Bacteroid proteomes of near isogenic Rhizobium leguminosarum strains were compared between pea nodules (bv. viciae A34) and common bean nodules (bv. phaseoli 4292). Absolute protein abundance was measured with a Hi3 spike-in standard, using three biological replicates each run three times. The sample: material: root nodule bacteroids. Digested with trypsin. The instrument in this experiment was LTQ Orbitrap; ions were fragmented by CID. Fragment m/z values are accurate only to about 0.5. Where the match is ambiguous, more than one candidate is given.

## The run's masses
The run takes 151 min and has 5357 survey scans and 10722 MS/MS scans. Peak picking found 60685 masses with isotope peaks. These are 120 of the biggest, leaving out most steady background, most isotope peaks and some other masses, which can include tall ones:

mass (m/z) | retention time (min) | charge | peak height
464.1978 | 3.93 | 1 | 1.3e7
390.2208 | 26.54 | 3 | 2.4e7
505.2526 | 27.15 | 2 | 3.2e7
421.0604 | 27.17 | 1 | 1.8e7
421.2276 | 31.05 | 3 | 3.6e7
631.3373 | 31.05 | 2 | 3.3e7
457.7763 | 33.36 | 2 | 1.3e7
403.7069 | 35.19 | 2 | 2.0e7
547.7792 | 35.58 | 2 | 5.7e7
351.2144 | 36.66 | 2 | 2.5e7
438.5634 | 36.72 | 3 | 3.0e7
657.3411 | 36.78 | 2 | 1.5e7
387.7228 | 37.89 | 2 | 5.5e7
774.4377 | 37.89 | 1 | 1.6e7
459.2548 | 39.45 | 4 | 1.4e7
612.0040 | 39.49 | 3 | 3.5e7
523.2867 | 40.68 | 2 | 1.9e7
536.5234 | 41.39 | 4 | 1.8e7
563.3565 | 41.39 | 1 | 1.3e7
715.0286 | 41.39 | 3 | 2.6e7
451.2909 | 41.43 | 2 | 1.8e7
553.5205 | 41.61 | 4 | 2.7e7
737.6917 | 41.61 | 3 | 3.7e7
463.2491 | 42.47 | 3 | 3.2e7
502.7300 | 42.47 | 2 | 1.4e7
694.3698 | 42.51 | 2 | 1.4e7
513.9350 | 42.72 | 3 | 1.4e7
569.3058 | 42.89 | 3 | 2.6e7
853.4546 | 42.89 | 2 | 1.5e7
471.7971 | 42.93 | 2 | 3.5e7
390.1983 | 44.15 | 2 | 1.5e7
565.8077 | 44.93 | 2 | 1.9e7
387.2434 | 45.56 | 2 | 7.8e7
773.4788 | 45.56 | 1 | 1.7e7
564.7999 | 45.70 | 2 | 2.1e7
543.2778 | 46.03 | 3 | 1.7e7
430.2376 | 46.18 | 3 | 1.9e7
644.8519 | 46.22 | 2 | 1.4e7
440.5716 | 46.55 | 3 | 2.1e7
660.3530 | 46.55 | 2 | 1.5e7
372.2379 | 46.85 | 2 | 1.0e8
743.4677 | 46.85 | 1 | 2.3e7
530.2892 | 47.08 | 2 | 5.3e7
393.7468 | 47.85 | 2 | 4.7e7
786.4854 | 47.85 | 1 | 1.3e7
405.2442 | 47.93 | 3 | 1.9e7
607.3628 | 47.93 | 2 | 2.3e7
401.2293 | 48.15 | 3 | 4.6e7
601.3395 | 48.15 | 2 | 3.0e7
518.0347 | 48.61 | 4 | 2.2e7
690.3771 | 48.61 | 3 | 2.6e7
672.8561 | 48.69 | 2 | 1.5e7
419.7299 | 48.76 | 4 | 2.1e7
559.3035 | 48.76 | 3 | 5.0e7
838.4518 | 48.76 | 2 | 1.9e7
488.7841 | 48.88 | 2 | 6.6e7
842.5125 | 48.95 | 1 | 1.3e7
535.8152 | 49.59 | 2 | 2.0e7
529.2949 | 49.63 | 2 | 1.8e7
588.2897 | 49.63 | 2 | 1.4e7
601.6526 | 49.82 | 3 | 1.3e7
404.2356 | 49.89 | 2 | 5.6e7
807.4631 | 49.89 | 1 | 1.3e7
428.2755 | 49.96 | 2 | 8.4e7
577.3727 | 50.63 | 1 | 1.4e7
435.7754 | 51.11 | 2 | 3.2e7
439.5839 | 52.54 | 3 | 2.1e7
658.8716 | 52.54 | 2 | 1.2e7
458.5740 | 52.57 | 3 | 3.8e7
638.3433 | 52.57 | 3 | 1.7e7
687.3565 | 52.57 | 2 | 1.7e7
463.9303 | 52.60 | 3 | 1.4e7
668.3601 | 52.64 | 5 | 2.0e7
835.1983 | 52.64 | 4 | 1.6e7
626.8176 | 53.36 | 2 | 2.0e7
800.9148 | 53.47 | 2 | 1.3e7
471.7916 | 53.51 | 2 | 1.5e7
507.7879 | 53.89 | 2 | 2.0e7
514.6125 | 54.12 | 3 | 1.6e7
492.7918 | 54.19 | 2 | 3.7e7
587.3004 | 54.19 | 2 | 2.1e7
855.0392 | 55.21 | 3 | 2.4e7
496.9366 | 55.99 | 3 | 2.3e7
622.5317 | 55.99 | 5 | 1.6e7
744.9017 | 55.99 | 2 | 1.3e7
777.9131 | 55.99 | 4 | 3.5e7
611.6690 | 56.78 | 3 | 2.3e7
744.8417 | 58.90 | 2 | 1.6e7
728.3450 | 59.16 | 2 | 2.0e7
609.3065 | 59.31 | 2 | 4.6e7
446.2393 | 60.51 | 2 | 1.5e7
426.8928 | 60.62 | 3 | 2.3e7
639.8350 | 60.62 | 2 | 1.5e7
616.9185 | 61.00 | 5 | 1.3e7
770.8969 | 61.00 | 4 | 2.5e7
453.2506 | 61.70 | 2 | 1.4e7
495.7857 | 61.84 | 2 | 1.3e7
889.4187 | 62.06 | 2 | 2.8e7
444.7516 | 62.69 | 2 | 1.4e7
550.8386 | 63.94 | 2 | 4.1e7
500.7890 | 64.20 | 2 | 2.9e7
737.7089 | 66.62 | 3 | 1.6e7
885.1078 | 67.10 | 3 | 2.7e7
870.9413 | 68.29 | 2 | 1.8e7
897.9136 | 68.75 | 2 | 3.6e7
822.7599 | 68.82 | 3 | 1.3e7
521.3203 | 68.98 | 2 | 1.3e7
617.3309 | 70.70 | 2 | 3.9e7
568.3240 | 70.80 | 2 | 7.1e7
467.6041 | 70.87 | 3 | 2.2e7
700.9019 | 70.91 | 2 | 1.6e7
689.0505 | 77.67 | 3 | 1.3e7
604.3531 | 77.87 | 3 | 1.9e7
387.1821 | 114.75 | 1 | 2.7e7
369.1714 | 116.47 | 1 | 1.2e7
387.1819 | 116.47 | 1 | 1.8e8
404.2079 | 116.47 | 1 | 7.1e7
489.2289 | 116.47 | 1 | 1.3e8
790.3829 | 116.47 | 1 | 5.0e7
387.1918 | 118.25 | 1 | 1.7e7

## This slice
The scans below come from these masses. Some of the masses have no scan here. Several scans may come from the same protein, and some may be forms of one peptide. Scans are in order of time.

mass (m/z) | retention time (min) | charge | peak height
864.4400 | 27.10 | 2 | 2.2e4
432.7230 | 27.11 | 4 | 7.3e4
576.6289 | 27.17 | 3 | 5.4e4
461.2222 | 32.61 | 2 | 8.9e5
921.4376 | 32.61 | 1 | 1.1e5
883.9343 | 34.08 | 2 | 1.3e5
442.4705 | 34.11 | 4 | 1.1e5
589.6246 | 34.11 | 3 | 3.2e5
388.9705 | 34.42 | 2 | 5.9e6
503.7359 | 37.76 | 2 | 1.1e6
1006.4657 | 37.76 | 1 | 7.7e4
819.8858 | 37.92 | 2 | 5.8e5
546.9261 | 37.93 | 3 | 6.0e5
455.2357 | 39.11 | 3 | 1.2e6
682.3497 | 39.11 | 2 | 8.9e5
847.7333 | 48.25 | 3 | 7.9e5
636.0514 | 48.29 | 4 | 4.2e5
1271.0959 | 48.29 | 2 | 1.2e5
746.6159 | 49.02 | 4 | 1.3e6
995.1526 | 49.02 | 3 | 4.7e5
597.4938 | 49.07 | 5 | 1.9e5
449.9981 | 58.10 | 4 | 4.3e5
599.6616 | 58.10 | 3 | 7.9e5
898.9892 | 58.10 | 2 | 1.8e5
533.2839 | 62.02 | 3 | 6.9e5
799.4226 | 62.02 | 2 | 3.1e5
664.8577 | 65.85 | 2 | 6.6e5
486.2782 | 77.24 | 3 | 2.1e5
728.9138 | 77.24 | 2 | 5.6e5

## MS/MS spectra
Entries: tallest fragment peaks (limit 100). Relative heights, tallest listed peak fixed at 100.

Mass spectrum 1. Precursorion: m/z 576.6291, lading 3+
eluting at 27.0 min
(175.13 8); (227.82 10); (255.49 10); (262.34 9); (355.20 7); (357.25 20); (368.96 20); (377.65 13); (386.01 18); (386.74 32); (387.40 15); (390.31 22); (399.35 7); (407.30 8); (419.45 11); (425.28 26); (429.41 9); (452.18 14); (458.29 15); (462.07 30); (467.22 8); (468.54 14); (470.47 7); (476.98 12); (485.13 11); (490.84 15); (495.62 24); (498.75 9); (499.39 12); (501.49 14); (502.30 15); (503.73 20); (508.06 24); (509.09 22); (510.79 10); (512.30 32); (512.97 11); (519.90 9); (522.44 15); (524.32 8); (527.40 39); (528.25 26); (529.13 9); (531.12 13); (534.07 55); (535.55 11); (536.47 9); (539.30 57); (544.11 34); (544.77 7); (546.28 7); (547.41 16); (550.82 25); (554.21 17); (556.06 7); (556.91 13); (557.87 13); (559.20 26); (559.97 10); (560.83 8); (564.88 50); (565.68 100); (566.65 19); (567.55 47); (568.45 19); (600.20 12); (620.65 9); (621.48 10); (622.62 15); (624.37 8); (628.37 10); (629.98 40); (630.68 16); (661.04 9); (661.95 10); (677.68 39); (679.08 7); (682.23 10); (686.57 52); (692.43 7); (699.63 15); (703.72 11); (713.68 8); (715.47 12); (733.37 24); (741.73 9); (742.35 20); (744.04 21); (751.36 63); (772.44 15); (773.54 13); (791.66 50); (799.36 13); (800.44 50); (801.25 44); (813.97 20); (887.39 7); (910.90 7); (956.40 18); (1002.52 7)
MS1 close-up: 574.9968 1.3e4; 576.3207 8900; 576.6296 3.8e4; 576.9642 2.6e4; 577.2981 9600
Annotation: 390.31 = y3+ +SRK, 527.40 = y4+ +H, 628.37 = y5+ +T, 715.47 = y6+ +S, 772.44 = y7+ +G, 386.74 = y7++, 565.68 = y10++ +DNE, 629.98 = y11++ +K, 686.57 = y12++ +I, 751.36 = y13++ +E, 539.30 = y14+++ +N, 956.40 = b8+, 550.82 = b10++ +GS, 791.66 = b14++, 357.25 = b3+ or b6++
Possible identities:
1. LNEIKDNEGSTHSRK (confidence 0.98)
Source protein: Large ribosomal subunit protein uL15 (rplO, B5ZYV4)

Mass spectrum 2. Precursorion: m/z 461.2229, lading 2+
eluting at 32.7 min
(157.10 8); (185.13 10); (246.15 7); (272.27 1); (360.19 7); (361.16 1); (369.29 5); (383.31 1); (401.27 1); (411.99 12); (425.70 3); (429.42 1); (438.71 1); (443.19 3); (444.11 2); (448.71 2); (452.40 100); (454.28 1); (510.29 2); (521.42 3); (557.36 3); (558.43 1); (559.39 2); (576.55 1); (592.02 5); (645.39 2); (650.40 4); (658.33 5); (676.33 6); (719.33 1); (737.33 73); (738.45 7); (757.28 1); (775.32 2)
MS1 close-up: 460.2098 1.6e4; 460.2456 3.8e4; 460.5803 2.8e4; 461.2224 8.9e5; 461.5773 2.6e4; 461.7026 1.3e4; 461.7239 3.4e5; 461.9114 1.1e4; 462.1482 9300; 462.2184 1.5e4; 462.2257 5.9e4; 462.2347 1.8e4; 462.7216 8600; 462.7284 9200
Annotation: 246.15 = y2+ +VK, 521.42 = y4+ +C[Carbamidomethyl]D, 650.40 = y5+ +E, 737.33 = y6+ +S, 369.29 = y6++, 425.70 = y7++ +L, 185.13 = b2+ +AL, 676.33 = b6+, 775.32 = b7+ +V, 658.33 = b6-H2O+, 157.10 = a2+, 452.40 = precursor-H2O++, 738.45 = y6+ isotope
Possible identities:
1. ALSEC[Carbamidomethyl]DVK (confidence 0.99)
Source protein: Nitrogenase molybdenum-iron protein alpha chain (GGE66_006888, A0A7X0A164)

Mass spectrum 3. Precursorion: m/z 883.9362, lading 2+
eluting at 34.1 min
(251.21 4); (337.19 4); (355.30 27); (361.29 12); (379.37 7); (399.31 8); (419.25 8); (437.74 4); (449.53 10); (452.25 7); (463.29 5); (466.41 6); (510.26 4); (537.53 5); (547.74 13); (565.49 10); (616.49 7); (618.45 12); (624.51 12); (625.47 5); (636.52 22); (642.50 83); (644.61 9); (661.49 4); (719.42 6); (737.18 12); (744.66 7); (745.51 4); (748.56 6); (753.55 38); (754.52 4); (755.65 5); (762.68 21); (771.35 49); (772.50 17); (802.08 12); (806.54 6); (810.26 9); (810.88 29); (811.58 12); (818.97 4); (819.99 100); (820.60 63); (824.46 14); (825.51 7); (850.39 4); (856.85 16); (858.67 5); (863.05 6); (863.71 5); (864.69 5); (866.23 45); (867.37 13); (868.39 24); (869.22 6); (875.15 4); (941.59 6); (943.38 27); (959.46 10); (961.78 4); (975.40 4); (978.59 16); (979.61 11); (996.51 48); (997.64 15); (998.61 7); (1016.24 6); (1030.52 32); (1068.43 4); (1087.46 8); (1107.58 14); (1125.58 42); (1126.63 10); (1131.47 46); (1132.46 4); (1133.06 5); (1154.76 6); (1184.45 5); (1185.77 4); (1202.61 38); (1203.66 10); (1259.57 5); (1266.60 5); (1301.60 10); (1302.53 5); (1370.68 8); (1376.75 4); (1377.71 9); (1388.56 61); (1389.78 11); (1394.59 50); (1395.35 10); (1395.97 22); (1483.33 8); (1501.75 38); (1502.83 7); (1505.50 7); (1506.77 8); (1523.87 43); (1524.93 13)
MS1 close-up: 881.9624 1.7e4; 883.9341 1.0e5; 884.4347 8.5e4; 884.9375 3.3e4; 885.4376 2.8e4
Annotation: 642.50 = y6+, 771.35 = y7+ +E, 943.38 = y9+ +GD, 1030.52 = y10+ +S, 1131.47 = y11+ +T, 1202.61 = y12+ +A, 1301.60 = y13+ +V, 1388.56 = y14+ +S, 1501.75 = y15+ +L, 819.99 = y16++ +H, 379.37 = b3+ +KHL, 466.41 = b4+ +S, 565.49 = b5+ +V, 636.52 = b6+ +A, 824.46 = b8+ +TS, 996.51 = b10+ +GD, 1125.58 = b11+ +E, 1394.59 = b14+ +PGD, 1523.87 = b15+ +E, 355.30 = y3-H2O+, 868.39 = y8-H2O+, 1184.45 = y12-H2O+, 1370.68 = y14-H2O+, 361.29 = b3-H2O+, 618.45 = b6-H2O+, 719.42 = b7-H2O+, 806.54 = b8-H2O+, 978.59 = b10-H2O+, 1107.58 = b11-H2O+, 1376.75 = b14-H2O+, 1377.71 = b14-NH3+, 1506.77 = b15-NH3+, 810.88 = b16++ or y16-H2O++, 772.50 = y7+ isotope, 825.51 = b8+ isotope, 869.22 = y8-H2O+ isotope, 979.61 = b10-H2O+ isotope, 997.64 = b10+ isotope, 1126.63 = b11+ isotope, 1132.46 = y11+ isotope, 1203.66 = y12+ isotope, 1302.53 = y13+ isotope, 1502.83 = y15+ isotope, 1524.93 = b15+ isotope
Possible identities:
1. KHLSVATSGDEPGDEPK (confidence 0.99)
Source protein: Nitrogenase molybdenum-iron protein alpha chain (GGE66_006888, A0A7X0A164)

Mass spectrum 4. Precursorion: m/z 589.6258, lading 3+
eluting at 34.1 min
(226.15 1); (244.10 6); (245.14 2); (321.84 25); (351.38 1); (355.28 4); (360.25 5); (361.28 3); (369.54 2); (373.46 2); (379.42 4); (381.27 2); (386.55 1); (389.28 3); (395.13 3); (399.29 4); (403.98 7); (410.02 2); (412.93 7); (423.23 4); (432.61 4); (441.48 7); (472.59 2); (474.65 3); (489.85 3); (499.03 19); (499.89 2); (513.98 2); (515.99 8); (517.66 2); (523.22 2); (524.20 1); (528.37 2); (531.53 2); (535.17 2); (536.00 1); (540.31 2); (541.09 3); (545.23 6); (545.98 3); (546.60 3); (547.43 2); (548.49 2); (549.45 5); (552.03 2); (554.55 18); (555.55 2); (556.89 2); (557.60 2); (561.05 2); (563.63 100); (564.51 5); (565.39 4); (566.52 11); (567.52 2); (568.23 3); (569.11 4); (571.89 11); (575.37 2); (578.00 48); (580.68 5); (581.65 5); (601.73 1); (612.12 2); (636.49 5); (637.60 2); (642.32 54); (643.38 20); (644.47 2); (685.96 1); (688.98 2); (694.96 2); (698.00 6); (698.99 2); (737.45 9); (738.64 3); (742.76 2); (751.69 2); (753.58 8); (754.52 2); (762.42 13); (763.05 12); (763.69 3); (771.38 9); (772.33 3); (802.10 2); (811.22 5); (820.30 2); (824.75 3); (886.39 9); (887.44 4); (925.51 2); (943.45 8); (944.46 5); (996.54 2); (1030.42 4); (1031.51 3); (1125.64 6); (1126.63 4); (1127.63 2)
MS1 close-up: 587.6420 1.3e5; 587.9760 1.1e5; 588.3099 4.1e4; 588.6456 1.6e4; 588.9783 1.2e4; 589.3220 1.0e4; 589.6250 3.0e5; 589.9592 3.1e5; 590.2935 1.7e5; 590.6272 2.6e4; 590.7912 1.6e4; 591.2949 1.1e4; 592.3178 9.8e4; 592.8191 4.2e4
Same neutral mass as scan 3, in a different charge state and at about the same time. Recurring here: scan 3's b6+, b10+, b11+, y6+, y7+, y9+ and y10+.
Annotation: 244.10 = y2+ +PK, 545.23 = y5+ +GDE, 642.32 = y6+ +P, 321.84 = y6++, 771.38 = y7+ +E, 886.39 = y8+ +D, 943.45 = y9+ +G, 1030.42 = y10+ +S, 566.52 = y11++ +T, 694.96 = y14++ +SVA, 636.49 = b6+, 737.45 = b7+ +T, 412.93 = b8++ +S, 996.54 = b10+ +GD, 499.03 = b10++, 1125.64 = b11+ +E, 563.63 = b11++, 698.00 = b14++ +PGD, 762.42 = b15++ +E, 554.55 = b11-H2O++, 753.58 = b15-H2O++, 637.60 = b6+ isotope, 643.38 = y6+ isotope, 738.64 = b7+ isotope, 772.33 = y7+ isotope, 887.44 = y8+ isotope, 944.46 = y9+ isotope, 1031.51 = y10+ isotope, 1126.63 = b11+ isotope
Possible identities:
1. KHLSVATSGDEPGDEPK (confidence 0.99)
Source protein: Nitrogenase molybdenum-iron protein alpha chain (GGE66_006888, A0A7X0A164)

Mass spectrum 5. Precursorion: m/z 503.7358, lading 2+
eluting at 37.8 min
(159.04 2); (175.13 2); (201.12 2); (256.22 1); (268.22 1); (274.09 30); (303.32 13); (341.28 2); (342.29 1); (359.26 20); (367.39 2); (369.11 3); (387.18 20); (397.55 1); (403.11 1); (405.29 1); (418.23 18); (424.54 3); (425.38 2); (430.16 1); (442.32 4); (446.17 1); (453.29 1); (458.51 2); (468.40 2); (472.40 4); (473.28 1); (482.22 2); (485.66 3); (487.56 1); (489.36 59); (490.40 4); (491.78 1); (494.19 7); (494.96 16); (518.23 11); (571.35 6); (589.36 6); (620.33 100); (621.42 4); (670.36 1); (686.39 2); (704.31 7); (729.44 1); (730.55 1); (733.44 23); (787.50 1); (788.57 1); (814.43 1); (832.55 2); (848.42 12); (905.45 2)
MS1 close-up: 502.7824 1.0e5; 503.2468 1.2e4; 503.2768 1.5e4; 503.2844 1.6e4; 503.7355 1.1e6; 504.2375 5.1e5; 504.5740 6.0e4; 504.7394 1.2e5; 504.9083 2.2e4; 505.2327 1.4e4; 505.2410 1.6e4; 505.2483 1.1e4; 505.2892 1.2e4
Annotation: 175.13 = y1+ +R, 303.32 = y3+ +GA, 418.23 = y4+ +D, 489.36 = y5+ +A, 620.33 = y6+ +M, 733.44 = y7+ +I, 848.42 = y8+ +D, 159.04 = b2+ +TG, 274.09 = b3+ +D, 387.18 = b4+ +I, 518.23 = b5+ +M, 589.36 = b6+ +A, 704.31 = b7+ +D, 369.11 = b4-H2O+, 571.35 = b6-H2O+, 359.26 = a4+, 494.96 = precursor-H2O++, 490.40 = y5+ isotope, 621.42 = y6+ isotope
Possible identities:
1. TGDIMADGAR (confidence 0.99)
Source protein: 3-isopropylmalate dehydrogenase (leuB, A0A179BKG1)

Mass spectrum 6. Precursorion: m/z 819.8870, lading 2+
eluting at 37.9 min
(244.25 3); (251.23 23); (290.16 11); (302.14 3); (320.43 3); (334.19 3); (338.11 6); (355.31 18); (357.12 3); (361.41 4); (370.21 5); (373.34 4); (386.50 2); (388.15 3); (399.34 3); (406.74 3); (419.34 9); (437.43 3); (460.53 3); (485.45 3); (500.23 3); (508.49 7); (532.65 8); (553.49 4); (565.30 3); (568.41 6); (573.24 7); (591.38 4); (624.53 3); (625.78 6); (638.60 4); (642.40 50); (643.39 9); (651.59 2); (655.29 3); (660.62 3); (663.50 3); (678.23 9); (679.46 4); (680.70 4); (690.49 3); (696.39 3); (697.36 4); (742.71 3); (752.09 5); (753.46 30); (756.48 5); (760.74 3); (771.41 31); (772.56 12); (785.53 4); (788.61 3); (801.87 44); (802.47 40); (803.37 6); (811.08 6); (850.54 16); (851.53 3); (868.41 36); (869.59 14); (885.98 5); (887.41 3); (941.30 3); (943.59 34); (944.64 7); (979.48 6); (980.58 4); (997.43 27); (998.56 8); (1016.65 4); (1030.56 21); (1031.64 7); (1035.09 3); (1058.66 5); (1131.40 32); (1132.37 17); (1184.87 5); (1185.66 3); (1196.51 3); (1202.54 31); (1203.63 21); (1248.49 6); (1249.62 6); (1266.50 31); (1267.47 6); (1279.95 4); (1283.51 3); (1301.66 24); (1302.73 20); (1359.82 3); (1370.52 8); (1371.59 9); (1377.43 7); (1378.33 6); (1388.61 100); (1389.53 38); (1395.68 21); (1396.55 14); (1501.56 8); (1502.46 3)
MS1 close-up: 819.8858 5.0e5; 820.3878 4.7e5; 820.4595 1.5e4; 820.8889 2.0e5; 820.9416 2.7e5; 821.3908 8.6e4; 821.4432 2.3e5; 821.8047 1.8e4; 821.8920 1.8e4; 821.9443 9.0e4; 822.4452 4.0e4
Against scan 4, the neutral mass is about 128.10 Da lighter. Recurring here: scan 4's y2+, y6+, y7+, y9+ and y10+. Shifted by that mass: that scan's b6+ to 508.49 (b5+ here), b10+ to 868.41 (b9+ here), b11+ to 997.43 (b10+ here).
Annotation: 244.25 = y2+ +PK, 373.34 = y3+ +E, 642.40 = y6+ +PGD, 771.41 = y7+ +E, 943.59 = y9+ +GD, 1030.56 = y10+ +S, 1131.40 = y11+ +T, 1202.54 = y12+ +A, 1301.66 = y13+ +V, 1388.61 = y14+ +S, 251.23 = b2+ +HL, 338.11 = b3+ +S, 437.43 = b4+ +V, 508.49 = b5+ +A, 696.39 = b7+ +TS, 753.46 = b8+ +G, 868.41 = b9+ +D, 997.43 = b10+ +E, 1266.50 = b13+ +PGD, 1395.68 = b14+ +E, 355.31 = y3-H2O+, 1371.59 = y14-NH3+, 419.34 = b4-H2O+, 591.38 = b6-H2O+, 678.23 = b7-H2O+, 850.54 = b9-H2O+, 979.48 = b10-H2O+, 643.39 = y6+ isotope, 772.56 = y7+ isotope, 851.53 = b9-H2O+ isotope, 869.59 = b9+ isotope, 944.64 = y9+ isotope, 980.58 = b10-H2O+ isotope, 998.56 = b10+ isotope, 1031.64 = y10+ isotope, 1132.37 = y11+ isotope, 1203.63 = y12+ isotope, 1267.47 = b13+ isotope, 1302.73 = y13+ isotope, 1389.53 = y14+ isotope, 1396.55 = b14+ isotope
Possible identities:
1. HLSVATSGDEPGDEPK (confidence 0.99)
Source protein: Nitrogenase molybdenum-iron protein alpha chain (GGE66_006888, A0A7X0A164)

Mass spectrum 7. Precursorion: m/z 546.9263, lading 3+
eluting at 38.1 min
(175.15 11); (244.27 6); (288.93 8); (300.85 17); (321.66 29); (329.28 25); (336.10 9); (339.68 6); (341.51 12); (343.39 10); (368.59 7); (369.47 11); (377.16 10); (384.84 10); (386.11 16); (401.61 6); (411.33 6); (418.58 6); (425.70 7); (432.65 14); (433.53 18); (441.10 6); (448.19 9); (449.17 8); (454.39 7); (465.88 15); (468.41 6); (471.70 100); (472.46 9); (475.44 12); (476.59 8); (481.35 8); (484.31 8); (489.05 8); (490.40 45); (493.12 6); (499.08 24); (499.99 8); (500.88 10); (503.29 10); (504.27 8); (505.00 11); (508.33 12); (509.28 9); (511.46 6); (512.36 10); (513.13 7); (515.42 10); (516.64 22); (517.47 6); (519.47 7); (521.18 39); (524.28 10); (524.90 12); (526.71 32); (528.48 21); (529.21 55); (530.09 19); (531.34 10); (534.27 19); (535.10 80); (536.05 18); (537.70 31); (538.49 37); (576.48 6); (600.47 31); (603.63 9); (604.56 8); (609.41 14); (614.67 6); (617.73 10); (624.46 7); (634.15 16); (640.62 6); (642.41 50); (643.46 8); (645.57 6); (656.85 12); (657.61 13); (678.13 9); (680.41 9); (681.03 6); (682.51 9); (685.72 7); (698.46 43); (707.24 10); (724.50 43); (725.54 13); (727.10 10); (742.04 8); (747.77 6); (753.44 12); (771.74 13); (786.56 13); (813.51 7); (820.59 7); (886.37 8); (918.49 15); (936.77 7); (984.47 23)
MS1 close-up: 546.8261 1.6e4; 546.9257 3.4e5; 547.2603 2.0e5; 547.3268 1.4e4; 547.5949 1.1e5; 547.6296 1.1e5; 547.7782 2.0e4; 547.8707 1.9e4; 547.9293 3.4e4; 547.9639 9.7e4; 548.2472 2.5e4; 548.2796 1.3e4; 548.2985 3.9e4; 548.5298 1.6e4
The same neutral mass as scan 6, in a different charge state and at about the same time. Shared peaks include that scan's b5+, b8+, y2+ and y6+.
Annotation: 244.27 = y2+ +PK, 642.41 = y6+, 886.37 = y8+ +DE, 508.33 = b5+, 609.41 = b6+ +T, 753.44 = b8+ +SG, 377.16 = b8++, 576.48 = b12++, 698.46 = b14++ +DE, 490.40 = b10-H2O++ or b5-H2O+, 643.46 = y6+ isotope
Possible identities:
1. HLSVATSGDEPGDEPK (confidence 0.99)
Source protein: Nitrogenase molybdenum-iron protein alpha chain (GGE66_006888, A0A7X0A164)

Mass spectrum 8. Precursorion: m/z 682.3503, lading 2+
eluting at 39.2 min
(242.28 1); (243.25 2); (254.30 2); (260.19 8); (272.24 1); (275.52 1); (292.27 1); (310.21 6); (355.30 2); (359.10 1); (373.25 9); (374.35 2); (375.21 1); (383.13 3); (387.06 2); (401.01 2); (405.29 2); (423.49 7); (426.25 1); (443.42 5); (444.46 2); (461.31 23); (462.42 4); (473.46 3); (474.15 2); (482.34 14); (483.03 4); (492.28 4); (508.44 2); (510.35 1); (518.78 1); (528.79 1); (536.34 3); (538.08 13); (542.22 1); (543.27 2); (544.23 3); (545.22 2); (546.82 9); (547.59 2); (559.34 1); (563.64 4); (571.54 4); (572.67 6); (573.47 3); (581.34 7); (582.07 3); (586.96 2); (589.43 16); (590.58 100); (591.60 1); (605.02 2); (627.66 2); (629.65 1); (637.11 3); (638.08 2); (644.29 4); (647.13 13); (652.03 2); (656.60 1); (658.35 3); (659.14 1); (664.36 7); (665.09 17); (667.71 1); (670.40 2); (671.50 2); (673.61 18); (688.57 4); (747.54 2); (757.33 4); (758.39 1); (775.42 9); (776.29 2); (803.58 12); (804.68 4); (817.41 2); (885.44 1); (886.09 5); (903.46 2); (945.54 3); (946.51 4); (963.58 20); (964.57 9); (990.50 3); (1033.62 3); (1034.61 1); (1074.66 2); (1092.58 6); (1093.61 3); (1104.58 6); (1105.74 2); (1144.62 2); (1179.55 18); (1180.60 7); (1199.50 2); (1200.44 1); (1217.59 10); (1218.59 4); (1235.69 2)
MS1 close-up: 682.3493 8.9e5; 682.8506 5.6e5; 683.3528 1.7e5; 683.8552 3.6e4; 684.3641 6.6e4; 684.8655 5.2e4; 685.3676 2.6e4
Compared with scan 2, this peptide measures about 442.25 Da heavier. Recurring here: that scan's b7+. Moved by the same mass, divided by the ion's charge: scan 2's y2+ to 688.57 (y6+ here), y4+ to 963.58 (y8+ here), y5+ to 1092.58 (y9+ here), y6+ to 1179.55 (y10+ here), y6++ to 590.58 (y10++ here).
Annotation: 260.19 = y2+ +IK, 461.31 = y4+ +SN, 589.43 = y5+ +K, 688.57 = y6+ +V, 803.58 = y7+ +D, 963.58 = y8+ +C[Carbamidomethyl], 482.34 = y8++, 1092.58 = y9+ +E, 546.82 = y9++, 1179.55 = y10+ +S, 590.58 = y10++, 647.13 = y11++ +L, 775.42 = b7+, 903.46 = b8+ +K, 990.50 = b9+ +S, 1104.58 = b10+ +N, 1217.59 = b11+ +I, 670.40 = y6-H2O+, 945.54 = y8-H2O+, 946.51 = y8-NH3+, 538.08 = y9-H2O++, 254.30 = b3-H2O+, 658.35 = b6-H2O+, 757.33 = b7-H2O+, 373.25 = a4+, 673.61 = precursor-H2O++, 462.42 = y4+ isotope, 758.39 = b7-H2O+ isotope, 776.29 = b7+ isotope, 804.68 = y7+ isotope, 964.57 = y8+ isotope, 1093.61 = y9+ isotope, 1105.74 = b10+ isotope, 1180.60 = y10+ isotope, 1218.59 = b11+ isotope
Possible identities:
1. ALSEC[Carbamidomethyl]DVKSNIK (confidence 0.99)
Source protein: Nitrogenase molybdenum-iron protein alpha chain (GGE66_006888, A0A7X0A164)

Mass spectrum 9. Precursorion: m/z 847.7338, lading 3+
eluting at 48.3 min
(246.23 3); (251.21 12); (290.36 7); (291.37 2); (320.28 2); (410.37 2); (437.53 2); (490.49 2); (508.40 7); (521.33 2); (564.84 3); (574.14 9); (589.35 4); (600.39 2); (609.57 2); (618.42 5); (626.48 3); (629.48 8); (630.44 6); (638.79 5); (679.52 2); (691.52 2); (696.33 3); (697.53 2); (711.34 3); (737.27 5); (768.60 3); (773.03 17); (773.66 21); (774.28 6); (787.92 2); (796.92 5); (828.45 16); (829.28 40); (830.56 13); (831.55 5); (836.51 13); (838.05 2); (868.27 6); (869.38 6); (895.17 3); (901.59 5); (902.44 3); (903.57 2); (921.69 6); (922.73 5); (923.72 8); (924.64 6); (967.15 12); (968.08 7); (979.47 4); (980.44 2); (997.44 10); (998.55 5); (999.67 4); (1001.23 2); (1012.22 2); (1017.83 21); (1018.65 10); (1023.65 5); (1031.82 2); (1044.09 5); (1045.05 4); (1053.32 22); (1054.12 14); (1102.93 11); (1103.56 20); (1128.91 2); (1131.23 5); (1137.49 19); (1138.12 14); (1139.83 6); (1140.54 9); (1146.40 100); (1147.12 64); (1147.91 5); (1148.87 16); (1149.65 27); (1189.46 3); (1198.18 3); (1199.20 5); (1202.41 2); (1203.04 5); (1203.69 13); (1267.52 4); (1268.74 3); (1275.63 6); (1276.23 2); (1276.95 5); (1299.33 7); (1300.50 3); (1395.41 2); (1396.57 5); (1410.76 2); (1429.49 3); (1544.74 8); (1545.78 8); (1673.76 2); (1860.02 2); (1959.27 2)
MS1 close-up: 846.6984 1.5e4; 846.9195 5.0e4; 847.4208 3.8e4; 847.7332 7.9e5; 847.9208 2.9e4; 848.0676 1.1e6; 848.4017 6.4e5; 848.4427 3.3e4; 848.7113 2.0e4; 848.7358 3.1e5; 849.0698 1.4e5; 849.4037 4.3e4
Compared with scan 6, this peptide measures about 902.42 Da heavier. Shared peaks include that scan's b2+, b5+, b7+, b9+ and b10+. Moved by the same mass: that scan's y3+ to 1275.63 (y11+ here), y6+ to 1544.74 (y14+ here).
Annotation: 246.23 = y2+ +VK, 521.33 = y4+ +C[Carbamidomethyl]D, 737.27 = y6+ +SE, 574.14 = y10++, 1275.63 = y11+ +E, 1544.74 = y14+ +PGD, 773.03 = y14++, 895.17 = y16++ +DE, 967.15 = y18++ +SG, 1017.83 = y19++ +T, 1053.32 = y20++ +A, 1102.93 = y21++ +V, 251.21 = b2+ +HL, 508.40 = b5+ +SVA, 696.33 = b7+ +TS, 868.27 = b9+ +GD, 997.44 = b10+ +E, 1148.87 = b22++, 1198.18 = b23++ +V, 828.45 = y15-H2O++, 979.47 = b10-H2O+, 1137.49 = y22-NH3++ or y22-H2O++, 1146.40 = y10+ or y22++, 697.53 = b7+ isotope, 980.44 = b10-H2O+ isotope, 998.55 = b10+ isotope, 1545.78 = y14+ isotope
Possible identities:
1. HLSVATSGDEPGDEPKALSEC[Carbamidomethyl]DVK (confidence 0.99)
Source protein: Nitrogenase molybdenum-iron protein alpha chain (GGE66_006888, A0A7X0A164)

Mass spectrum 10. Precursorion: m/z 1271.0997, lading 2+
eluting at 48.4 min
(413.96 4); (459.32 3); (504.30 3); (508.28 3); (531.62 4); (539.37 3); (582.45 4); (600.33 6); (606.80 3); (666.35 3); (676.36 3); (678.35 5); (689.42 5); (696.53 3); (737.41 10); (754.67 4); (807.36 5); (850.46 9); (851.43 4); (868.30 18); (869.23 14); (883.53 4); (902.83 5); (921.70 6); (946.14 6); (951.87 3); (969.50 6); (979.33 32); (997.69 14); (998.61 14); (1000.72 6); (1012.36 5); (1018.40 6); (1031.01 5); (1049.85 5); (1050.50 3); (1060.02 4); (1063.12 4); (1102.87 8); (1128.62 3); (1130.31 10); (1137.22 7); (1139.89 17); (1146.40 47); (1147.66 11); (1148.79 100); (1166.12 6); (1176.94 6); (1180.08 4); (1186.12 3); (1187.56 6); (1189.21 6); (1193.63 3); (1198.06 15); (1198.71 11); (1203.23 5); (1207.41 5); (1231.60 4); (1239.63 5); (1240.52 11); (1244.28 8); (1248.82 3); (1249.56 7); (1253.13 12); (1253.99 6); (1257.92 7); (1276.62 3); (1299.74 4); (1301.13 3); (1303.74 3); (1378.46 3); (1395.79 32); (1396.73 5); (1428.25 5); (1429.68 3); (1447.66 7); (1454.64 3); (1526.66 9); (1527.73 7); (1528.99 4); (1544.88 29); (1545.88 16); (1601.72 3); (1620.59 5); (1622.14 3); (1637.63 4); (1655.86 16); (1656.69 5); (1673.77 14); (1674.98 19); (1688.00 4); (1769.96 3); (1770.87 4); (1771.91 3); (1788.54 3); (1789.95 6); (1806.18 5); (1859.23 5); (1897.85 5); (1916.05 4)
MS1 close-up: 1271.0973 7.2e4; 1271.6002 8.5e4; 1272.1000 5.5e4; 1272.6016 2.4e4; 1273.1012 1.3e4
Same neutral mass as scan 9, at another charge and at about the same time. Shared peaks include that scan's b5+, b7+, b9+, b10+, b22++, b23++, y6+ and y14+.
Annotation: 737.41 = y6+, 921.70 = y8+ +AL, 1447.66 = y13+, 1544.88 = y14+ +P, 1673.77 = y15+ +E, 508.28 = b5+, 696.53 = b7+ +TS, 868.30 = b9+ +GD, 997.69 = b10+ +E, 1395.79 = b14+, 1148.79 = b22++, 1198.06 = b23++ +V, 504.30 = y4-NH3+, 1128.62 = y10-H2O+, 1429.68 = y13-H2O+, 1526.66 = y14-H2O+, 1655.86 = y15-H2O+, 1770.87 = y16-H2O+, 678.35 = b7-H2O+, 979.33 = b10-H2O+, 1674.98 = b17-NH3+, 969.50 = a10+, 850.46 = y7+ or b9-H2O+, 1146.40 = y22++ or y10+, 1396.73 = b14+ isotope, 1545.88 = y14+ isotope, 1656.69 = y15-H2O+ isotope
Possible identities:
1. HLSVATSGDEPGDEPKALSEC[Carbamidomethyl]DVK (confidence 0.99)
Source protein: Nitrogenase molybdenum-iron protein alpha chain (GGE66_006888, A0A7X0A164)

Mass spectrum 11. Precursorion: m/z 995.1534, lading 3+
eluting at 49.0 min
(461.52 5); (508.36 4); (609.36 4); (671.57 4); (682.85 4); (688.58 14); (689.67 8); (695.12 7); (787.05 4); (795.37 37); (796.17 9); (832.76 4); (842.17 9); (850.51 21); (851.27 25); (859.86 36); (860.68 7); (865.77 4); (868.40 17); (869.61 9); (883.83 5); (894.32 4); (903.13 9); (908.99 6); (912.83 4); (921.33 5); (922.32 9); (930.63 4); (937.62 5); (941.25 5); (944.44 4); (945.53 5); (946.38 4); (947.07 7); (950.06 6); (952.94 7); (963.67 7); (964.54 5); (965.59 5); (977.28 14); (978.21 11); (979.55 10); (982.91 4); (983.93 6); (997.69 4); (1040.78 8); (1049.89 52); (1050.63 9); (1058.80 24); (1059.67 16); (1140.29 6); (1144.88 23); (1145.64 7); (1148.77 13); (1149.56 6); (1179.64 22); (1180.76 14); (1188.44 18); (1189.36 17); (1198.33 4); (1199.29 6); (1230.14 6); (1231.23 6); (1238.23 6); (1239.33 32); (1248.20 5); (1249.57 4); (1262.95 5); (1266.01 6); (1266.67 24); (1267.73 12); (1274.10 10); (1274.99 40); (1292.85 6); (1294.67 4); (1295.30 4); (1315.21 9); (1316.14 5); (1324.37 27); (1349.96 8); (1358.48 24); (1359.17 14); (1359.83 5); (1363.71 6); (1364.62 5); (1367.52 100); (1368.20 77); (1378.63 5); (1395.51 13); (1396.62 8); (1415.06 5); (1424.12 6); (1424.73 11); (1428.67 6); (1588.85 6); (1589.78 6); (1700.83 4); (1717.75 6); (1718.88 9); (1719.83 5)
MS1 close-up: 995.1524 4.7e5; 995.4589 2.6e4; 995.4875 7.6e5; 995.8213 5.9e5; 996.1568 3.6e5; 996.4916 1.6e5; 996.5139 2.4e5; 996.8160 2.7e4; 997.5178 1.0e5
Against scan 10, the neutral mass is about 442.25 Da heavier. Shared peaks include scan 10's b5+, b9+, b10+, b14+, b22++ and b23++. Moved by the same mass: scan 10's y6+ to 1179.64 (y10+ here), y8+ to 1363.71 (y12+ here).
Annotation: 461.52 = y4+, 688.58 = y6+ +VK, 963.67 = y8+ +C[Carbamidomethyl]D, 1179.64 = y10+ +SE, 1292.85 = y11+ +L, 1363.71 = y12+ +A, 1588.85 = y14+ +PK, 795.37 = y14++, 859.86 = y15++ +E, 1058.80 = y19++, 1144.88 = y21++ +GD, 1188.44 = y22++ +S, 1274.10 = y24++ +AT, 1367.52 = y26++ +SV, 508.36 = b5+, 609.36 = b6+ +T, 868.40 = b9+ +SGD, 997.69 = b10+ +E, 1266.67 = b13+ +PGD, 1395.51 = b14+ +E, 903.13 = b18++, 1148.77 = b22++, 1198.33 = b23++ +V, 842.17 = b24+++ +K, 979.55 = b10-H2O+, 850.51 = b9-H2O+ or y15-H2O++, 689.67 = y6+ isotope, 964.54 = y8+ isotope, 1180.76 = y10+ isotope, 1267.73 = b13+ isotope, 1364.62 = y12+ isotope, 1396.62 = b14+ isotope, 1589.78 = y14+ isotope
Possible identities:
1. HLSVATSGDEPGDEPKALSEC[Carbamidomethyl]DVKSNIK (confidence 0.99)
Source protein: Nitrogenase molybdenum-iron protein alpha chain (GGE66_006888, A0A7X0A164)

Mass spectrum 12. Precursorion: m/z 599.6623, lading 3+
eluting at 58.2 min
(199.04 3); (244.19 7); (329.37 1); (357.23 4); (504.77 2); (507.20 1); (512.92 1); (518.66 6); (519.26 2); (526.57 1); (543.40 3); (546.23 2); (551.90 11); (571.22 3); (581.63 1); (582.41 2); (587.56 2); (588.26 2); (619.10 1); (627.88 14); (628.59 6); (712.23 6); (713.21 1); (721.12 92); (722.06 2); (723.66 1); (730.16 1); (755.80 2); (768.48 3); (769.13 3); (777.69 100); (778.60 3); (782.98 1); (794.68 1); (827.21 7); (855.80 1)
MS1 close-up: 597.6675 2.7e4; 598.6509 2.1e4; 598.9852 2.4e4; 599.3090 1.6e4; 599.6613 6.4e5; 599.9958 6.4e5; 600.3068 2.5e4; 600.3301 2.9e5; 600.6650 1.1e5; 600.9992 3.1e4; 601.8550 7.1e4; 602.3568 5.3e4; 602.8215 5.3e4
Annotation: 627.88 = y11++, 721.12 = y12++ +W, 777.69 = y13++ +L, 827.21 = y14++ +V, 551.90 = y14+++, 244.19 = b3+ +SGV, 357.23 = b4+ +L, 543.40 = b5+ +W
Possible identities:
1. SGVLWNQVVTETHKAK (confidence 0.99)
Source protein: 3-isopropylmalate dehydrogenase (leuB, A0A179BKG1)

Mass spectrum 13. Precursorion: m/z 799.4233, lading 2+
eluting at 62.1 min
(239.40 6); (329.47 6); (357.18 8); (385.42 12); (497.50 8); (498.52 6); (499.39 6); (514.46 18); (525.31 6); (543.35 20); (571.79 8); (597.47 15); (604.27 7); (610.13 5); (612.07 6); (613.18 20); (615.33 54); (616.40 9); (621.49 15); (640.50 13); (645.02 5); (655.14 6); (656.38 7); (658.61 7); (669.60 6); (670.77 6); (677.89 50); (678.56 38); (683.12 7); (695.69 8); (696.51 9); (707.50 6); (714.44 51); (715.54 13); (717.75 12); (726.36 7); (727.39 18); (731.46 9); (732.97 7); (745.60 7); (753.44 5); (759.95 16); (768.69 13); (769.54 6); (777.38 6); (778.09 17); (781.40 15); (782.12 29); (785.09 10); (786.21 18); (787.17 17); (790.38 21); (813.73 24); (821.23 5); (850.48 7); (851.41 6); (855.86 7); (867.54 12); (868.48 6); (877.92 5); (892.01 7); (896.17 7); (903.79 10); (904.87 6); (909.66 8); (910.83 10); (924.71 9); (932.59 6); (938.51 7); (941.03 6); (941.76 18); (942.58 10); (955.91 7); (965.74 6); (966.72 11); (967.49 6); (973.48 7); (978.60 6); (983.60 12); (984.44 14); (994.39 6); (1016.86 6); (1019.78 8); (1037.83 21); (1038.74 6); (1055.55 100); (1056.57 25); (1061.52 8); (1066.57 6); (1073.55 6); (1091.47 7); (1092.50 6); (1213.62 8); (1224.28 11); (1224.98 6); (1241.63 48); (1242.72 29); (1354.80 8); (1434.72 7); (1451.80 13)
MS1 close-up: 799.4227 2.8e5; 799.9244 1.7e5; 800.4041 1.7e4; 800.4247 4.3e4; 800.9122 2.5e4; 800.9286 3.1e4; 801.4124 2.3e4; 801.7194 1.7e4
Against scan 12, this peptide measures about 199.13 Da lighter. Shared peaks include scan 12's b4+ and b5+. Moved by the same mass, divided by the ion's charge: scan 12's y12++ to 621.49 (y10++ here), y13++ to 677.89 (y11++ here), y14++ to 727.39 (y12++ here).
Annotation: 514.46 = y4+, 615.33 = y5+ +T, 714.44 = y6+ +V, 1055.55 = y9+ +NQV, 1241.63 = y10+ +W, 621.49 = y10++, 1354.80 = y11+ +L, 677.89 = y11++, 727.39 = y12++ +V, 357.18 = b4+, 543.35 = b5+ +W, 983.60 = b9+, 1213.62 = b11+ +TE, 1451.80 = b13+ +TH, 696.51 = y6-H2O+, 525.31 = b5-H2O+, 640.50 = b6-NH3+, 867.54 = b8-NH3+, 1066.57 = b10-H2O+, 1434.72 = b13-NH3+, 790.38 = precursor-H2O++, 616.40 = y5+ isotope, 715.54 = y6+ isotope, 868.48 = b8-NH3+ isotope, 1056.57 = y9+ isotope, 1242.72 = y10+ isotope
Possible identities:
1. SGVLWNQVVTETHK (confidence 0.99)
Source protein: 3-isopropylmalate dehydrogenase (leuB, A0A179BKG1)

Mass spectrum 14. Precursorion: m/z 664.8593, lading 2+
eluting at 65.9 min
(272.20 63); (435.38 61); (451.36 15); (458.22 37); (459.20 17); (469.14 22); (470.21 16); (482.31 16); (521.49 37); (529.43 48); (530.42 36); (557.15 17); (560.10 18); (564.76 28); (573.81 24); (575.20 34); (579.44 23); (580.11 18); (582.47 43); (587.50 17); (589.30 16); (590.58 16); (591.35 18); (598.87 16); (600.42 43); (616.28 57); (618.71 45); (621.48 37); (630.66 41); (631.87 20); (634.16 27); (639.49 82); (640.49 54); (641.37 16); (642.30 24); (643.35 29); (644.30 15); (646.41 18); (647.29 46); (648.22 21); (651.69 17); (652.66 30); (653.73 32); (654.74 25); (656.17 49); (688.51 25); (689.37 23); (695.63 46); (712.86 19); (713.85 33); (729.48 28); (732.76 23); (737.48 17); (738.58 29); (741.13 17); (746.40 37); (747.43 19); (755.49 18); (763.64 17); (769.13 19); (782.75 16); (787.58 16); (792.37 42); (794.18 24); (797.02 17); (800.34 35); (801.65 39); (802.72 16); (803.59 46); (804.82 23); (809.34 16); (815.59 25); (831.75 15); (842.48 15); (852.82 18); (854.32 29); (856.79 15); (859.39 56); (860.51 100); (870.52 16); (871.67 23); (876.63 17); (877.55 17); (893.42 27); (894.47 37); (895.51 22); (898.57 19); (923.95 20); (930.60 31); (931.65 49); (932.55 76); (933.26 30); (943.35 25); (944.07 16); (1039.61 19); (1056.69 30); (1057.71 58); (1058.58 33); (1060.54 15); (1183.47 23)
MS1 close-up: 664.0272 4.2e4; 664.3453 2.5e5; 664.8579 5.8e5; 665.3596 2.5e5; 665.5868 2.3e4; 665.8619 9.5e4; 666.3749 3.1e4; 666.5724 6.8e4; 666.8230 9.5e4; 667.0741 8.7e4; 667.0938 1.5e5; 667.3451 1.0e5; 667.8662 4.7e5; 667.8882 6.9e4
Annotation: 458.22 = y5+, 529.43 = y6+ +A, 616.28 = y7+ +S, 729.48 = y8+ +L, 842.48 = y9+ +L, 943.35 = y10+ +T, 600.42 = b7+, 800.34 = b9+ +LS, 871.67 = b10+ +A, 1039.61 = b12+ +PA, 469.14 = b6-H2O+, 656.17 = precursor-H2O++
Possible identities:
1. AGGTVTLLSAPAAAE (confidence 0.99)
Source protein: Large ribosomal subunit protein uL15 (rplO, B5ZYV4)

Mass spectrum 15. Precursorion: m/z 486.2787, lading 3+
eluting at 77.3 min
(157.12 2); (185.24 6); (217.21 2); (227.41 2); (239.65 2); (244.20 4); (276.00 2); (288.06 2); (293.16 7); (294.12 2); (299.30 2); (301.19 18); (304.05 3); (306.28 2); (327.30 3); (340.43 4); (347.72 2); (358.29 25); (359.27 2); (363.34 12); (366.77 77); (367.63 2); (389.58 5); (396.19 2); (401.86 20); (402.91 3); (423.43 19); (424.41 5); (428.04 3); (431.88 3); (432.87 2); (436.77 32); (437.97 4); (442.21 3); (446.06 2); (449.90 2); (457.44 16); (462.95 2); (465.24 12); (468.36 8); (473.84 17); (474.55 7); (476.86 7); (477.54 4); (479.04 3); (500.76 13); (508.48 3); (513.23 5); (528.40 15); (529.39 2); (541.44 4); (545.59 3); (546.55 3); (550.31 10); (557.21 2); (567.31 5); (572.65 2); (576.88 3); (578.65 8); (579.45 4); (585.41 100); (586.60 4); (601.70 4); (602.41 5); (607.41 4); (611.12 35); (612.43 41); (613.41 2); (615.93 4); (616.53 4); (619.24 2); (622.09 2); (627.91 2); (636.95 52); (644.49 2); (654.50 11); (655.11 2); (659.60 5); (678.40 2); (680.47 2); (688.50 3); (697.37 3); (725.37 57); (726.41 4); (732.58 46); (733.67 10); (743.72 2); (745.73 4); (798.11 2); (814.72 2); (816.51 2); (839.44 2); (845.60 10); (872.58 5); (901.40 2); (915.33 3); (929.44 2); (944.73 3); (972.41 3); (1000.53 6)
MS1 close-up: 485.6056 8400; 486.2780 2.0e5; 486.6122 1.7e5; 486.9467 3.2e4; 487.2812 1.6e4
Annotation: 244.20 = y2+ +PK, 301.19 = y3+ +G, 358.29 = y4+ +G, 457.44 = y5+ +V, 528.40 = y6+ +A, 585.41 = y7+ +G, 732.58 = y8+ +F, 366.77 = y8++, 845.60 = y9+ +L, 423.43 = y9++, 944.73 = y10+ +V, 508.48 = y11++ +A, 636.95 = y14++ +AAD, 185.24 = b2+ +AL, 327.30 = b4+ +AA, 612.43 = b7+ +DAV, 725.37 = b8+ +L, 363.34 = b8++, 872.58 = b9+ +F, 436.77 = b9++, 465.24 = b10++ +G, 500.76 = b11++ +A, 550.31 = b12++ +V, 607.41 = b14++ +GG, 359.27 = y4+ isotope, 529.39 = y6+ isotope, 586.60 = y7+ isotope, 613.41 = b7+ isotope, 726.41 = b8+ isotope, 733.67 = y8+ isotope
Possible identities:
1. ALAADAVLFGAVGGPK (confidence 0.99)
Source protein: 3-isopropylmalate dehydrogenase (leuB, A0A179BKG1)

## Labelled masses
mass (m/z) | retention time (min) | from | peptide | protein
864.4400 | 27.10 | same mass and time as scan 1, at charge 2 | LNEIKDNEGSTHSRK | rplO
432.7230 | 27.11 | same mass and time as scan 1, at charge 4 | LNEIKDNEGSTHSRK | rplO
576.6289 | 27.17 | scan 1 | LNEIKDNEGSTHSRK | rplO
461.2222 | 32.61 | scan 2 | ALSEC[Carbamidomethyl]DVK | Nitrogenase molybdenum-iron protein alpha chain (A0A7X0A164)
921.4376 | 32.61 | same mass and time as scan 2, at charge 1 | ALSEC[Carbamidomethyl]DVK | Nitrogenase molybdenum-iron protein alpha chain (A0A7X0A164)
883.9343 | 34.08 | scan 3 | KHLSVATSGDEPGDEPK | Nitrogenase molybdenum-iron protein alpha chain (A0A7X0A164)
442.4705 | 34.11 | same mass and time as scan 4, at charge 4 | KHLSVATSGDEPGDEPK | Nitrogenase molybdenum-iron protein alpha chain (A0A7X0A164)
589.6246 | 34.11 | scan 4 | KHLSVATSGDEPGDEPK | Nitrogenase molybdenum-iron protein alpha chain (A0A7X0A164)
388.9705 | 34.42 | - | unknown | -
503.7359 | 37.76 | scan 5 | TGDIMADGAR | leuB
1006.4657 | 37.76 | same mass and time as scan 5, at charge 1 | TGDIMADGAR | leuB
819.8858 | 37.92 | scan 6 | HLSVATSGDEPGDEPK | Nitrogenase molybdenum-iron protein alpha chain (A0A7X0A164)
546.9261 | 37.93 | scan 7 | HLSVATSGDEPGDEPK | Nitrogenase molybdenum-iron protein alpha chain (A0A7X0A164)
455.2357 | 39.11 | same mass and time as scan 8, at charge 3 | ALSEC[Carbamidomethyl]DVKSNIK | Nitrogenase molybdenum-iron protein alpha chain (A0A7X0A164)
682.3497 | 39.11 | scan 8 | ALSEC[Carbamidomethyl]DVKSNIK | Nitrogenase molybdenum-iron protein alpha chain (A0A7X0A164)
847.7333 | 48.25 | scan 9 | HLSVATSGDEPGDEPKALSEC[Carbamidomethyl]DVK | Nitrogenase molybdenum-iron protein alpha chain (A0A7X0A164)
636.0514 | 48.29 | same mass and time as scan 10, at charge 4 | HLSVATSGDEPGDEPKALSEC[Carbamidomethyl]DVK | Nitrogenase molybdenum-iron protein alpha chain (A0A7X0A164)
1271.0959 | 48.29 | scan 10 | HLSVATSGDEPGDEPKALSEC[Carbamidomethyl]DVK | Nitrogenase molybdenum-iron protein alpha chain (A0A7X0A164)
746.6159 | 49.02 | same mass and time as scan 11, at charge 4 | HLSVATSGDEPGDEPKALSEC[Carbamidomethyl]DVKSNIK | Nitrogenase molybdenum-iron protein alpha chain (A0A7X0A164)
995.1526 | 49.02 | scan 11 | HLSVATSGDEPGDEPKALSEC[Carbamidomethyl]DVKSNIK | Nitrogenase molybdenum-iron protein alpha chain (A0A7X0A164)
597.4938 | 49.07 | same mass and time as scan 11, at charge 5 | HLSVATSGDEPGDEPKALSEC[Carbamidomethyl]DVKSNIK | Nitrogenase molybdenum-iron protein alpha chain (A0A7X0A164)
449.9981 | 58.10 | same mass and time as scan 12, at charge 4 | SGVLWNQVVTETHKAK | leuB
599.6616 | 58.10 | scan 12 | SGVLWNQVVTETHKAK | leuB
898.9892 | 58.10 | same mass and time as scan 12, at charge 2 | SGVLWNQVVTETHKAK | leuB
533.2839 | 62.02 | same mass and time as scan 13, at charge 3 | SGVLWNQVVTETHK | leuB
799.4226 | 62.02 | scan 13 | SGVLWNQVVTETHK | leuB
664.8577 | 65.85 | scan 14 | AGGTVTLLSAPAAAE | rplO
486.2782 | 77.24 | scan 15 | ALAADAVLFGAVGGPK | leuB
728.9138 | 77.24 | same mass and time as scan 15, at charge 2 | ALAADAVLFGAVGGPK | leuB

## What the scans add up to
- Scans 1 and 14: 2 peptides of Large ribosomal subunit protein uL15 (rplO, B5ZYV4). These scans cover residues 3-17 and 144-158 of its 158 residues.
- Scans 2, 3, 4, 6, 7, 8, 9, 10 and 11: 6 peptides of Nitrogenase molybdenum-iron protein alpha chain (GGE66_006888, A0A7X0A164). These scans cover residues 33-61 of its 66 residues.
- Scans 5, 12, 13 and 15: 4 peptides of 3-isopropylmalate dehydrogenase (leuB, A0A179BKG1). These scans cover residues 64-79, 199-214 and 341-350 of its 370 residues.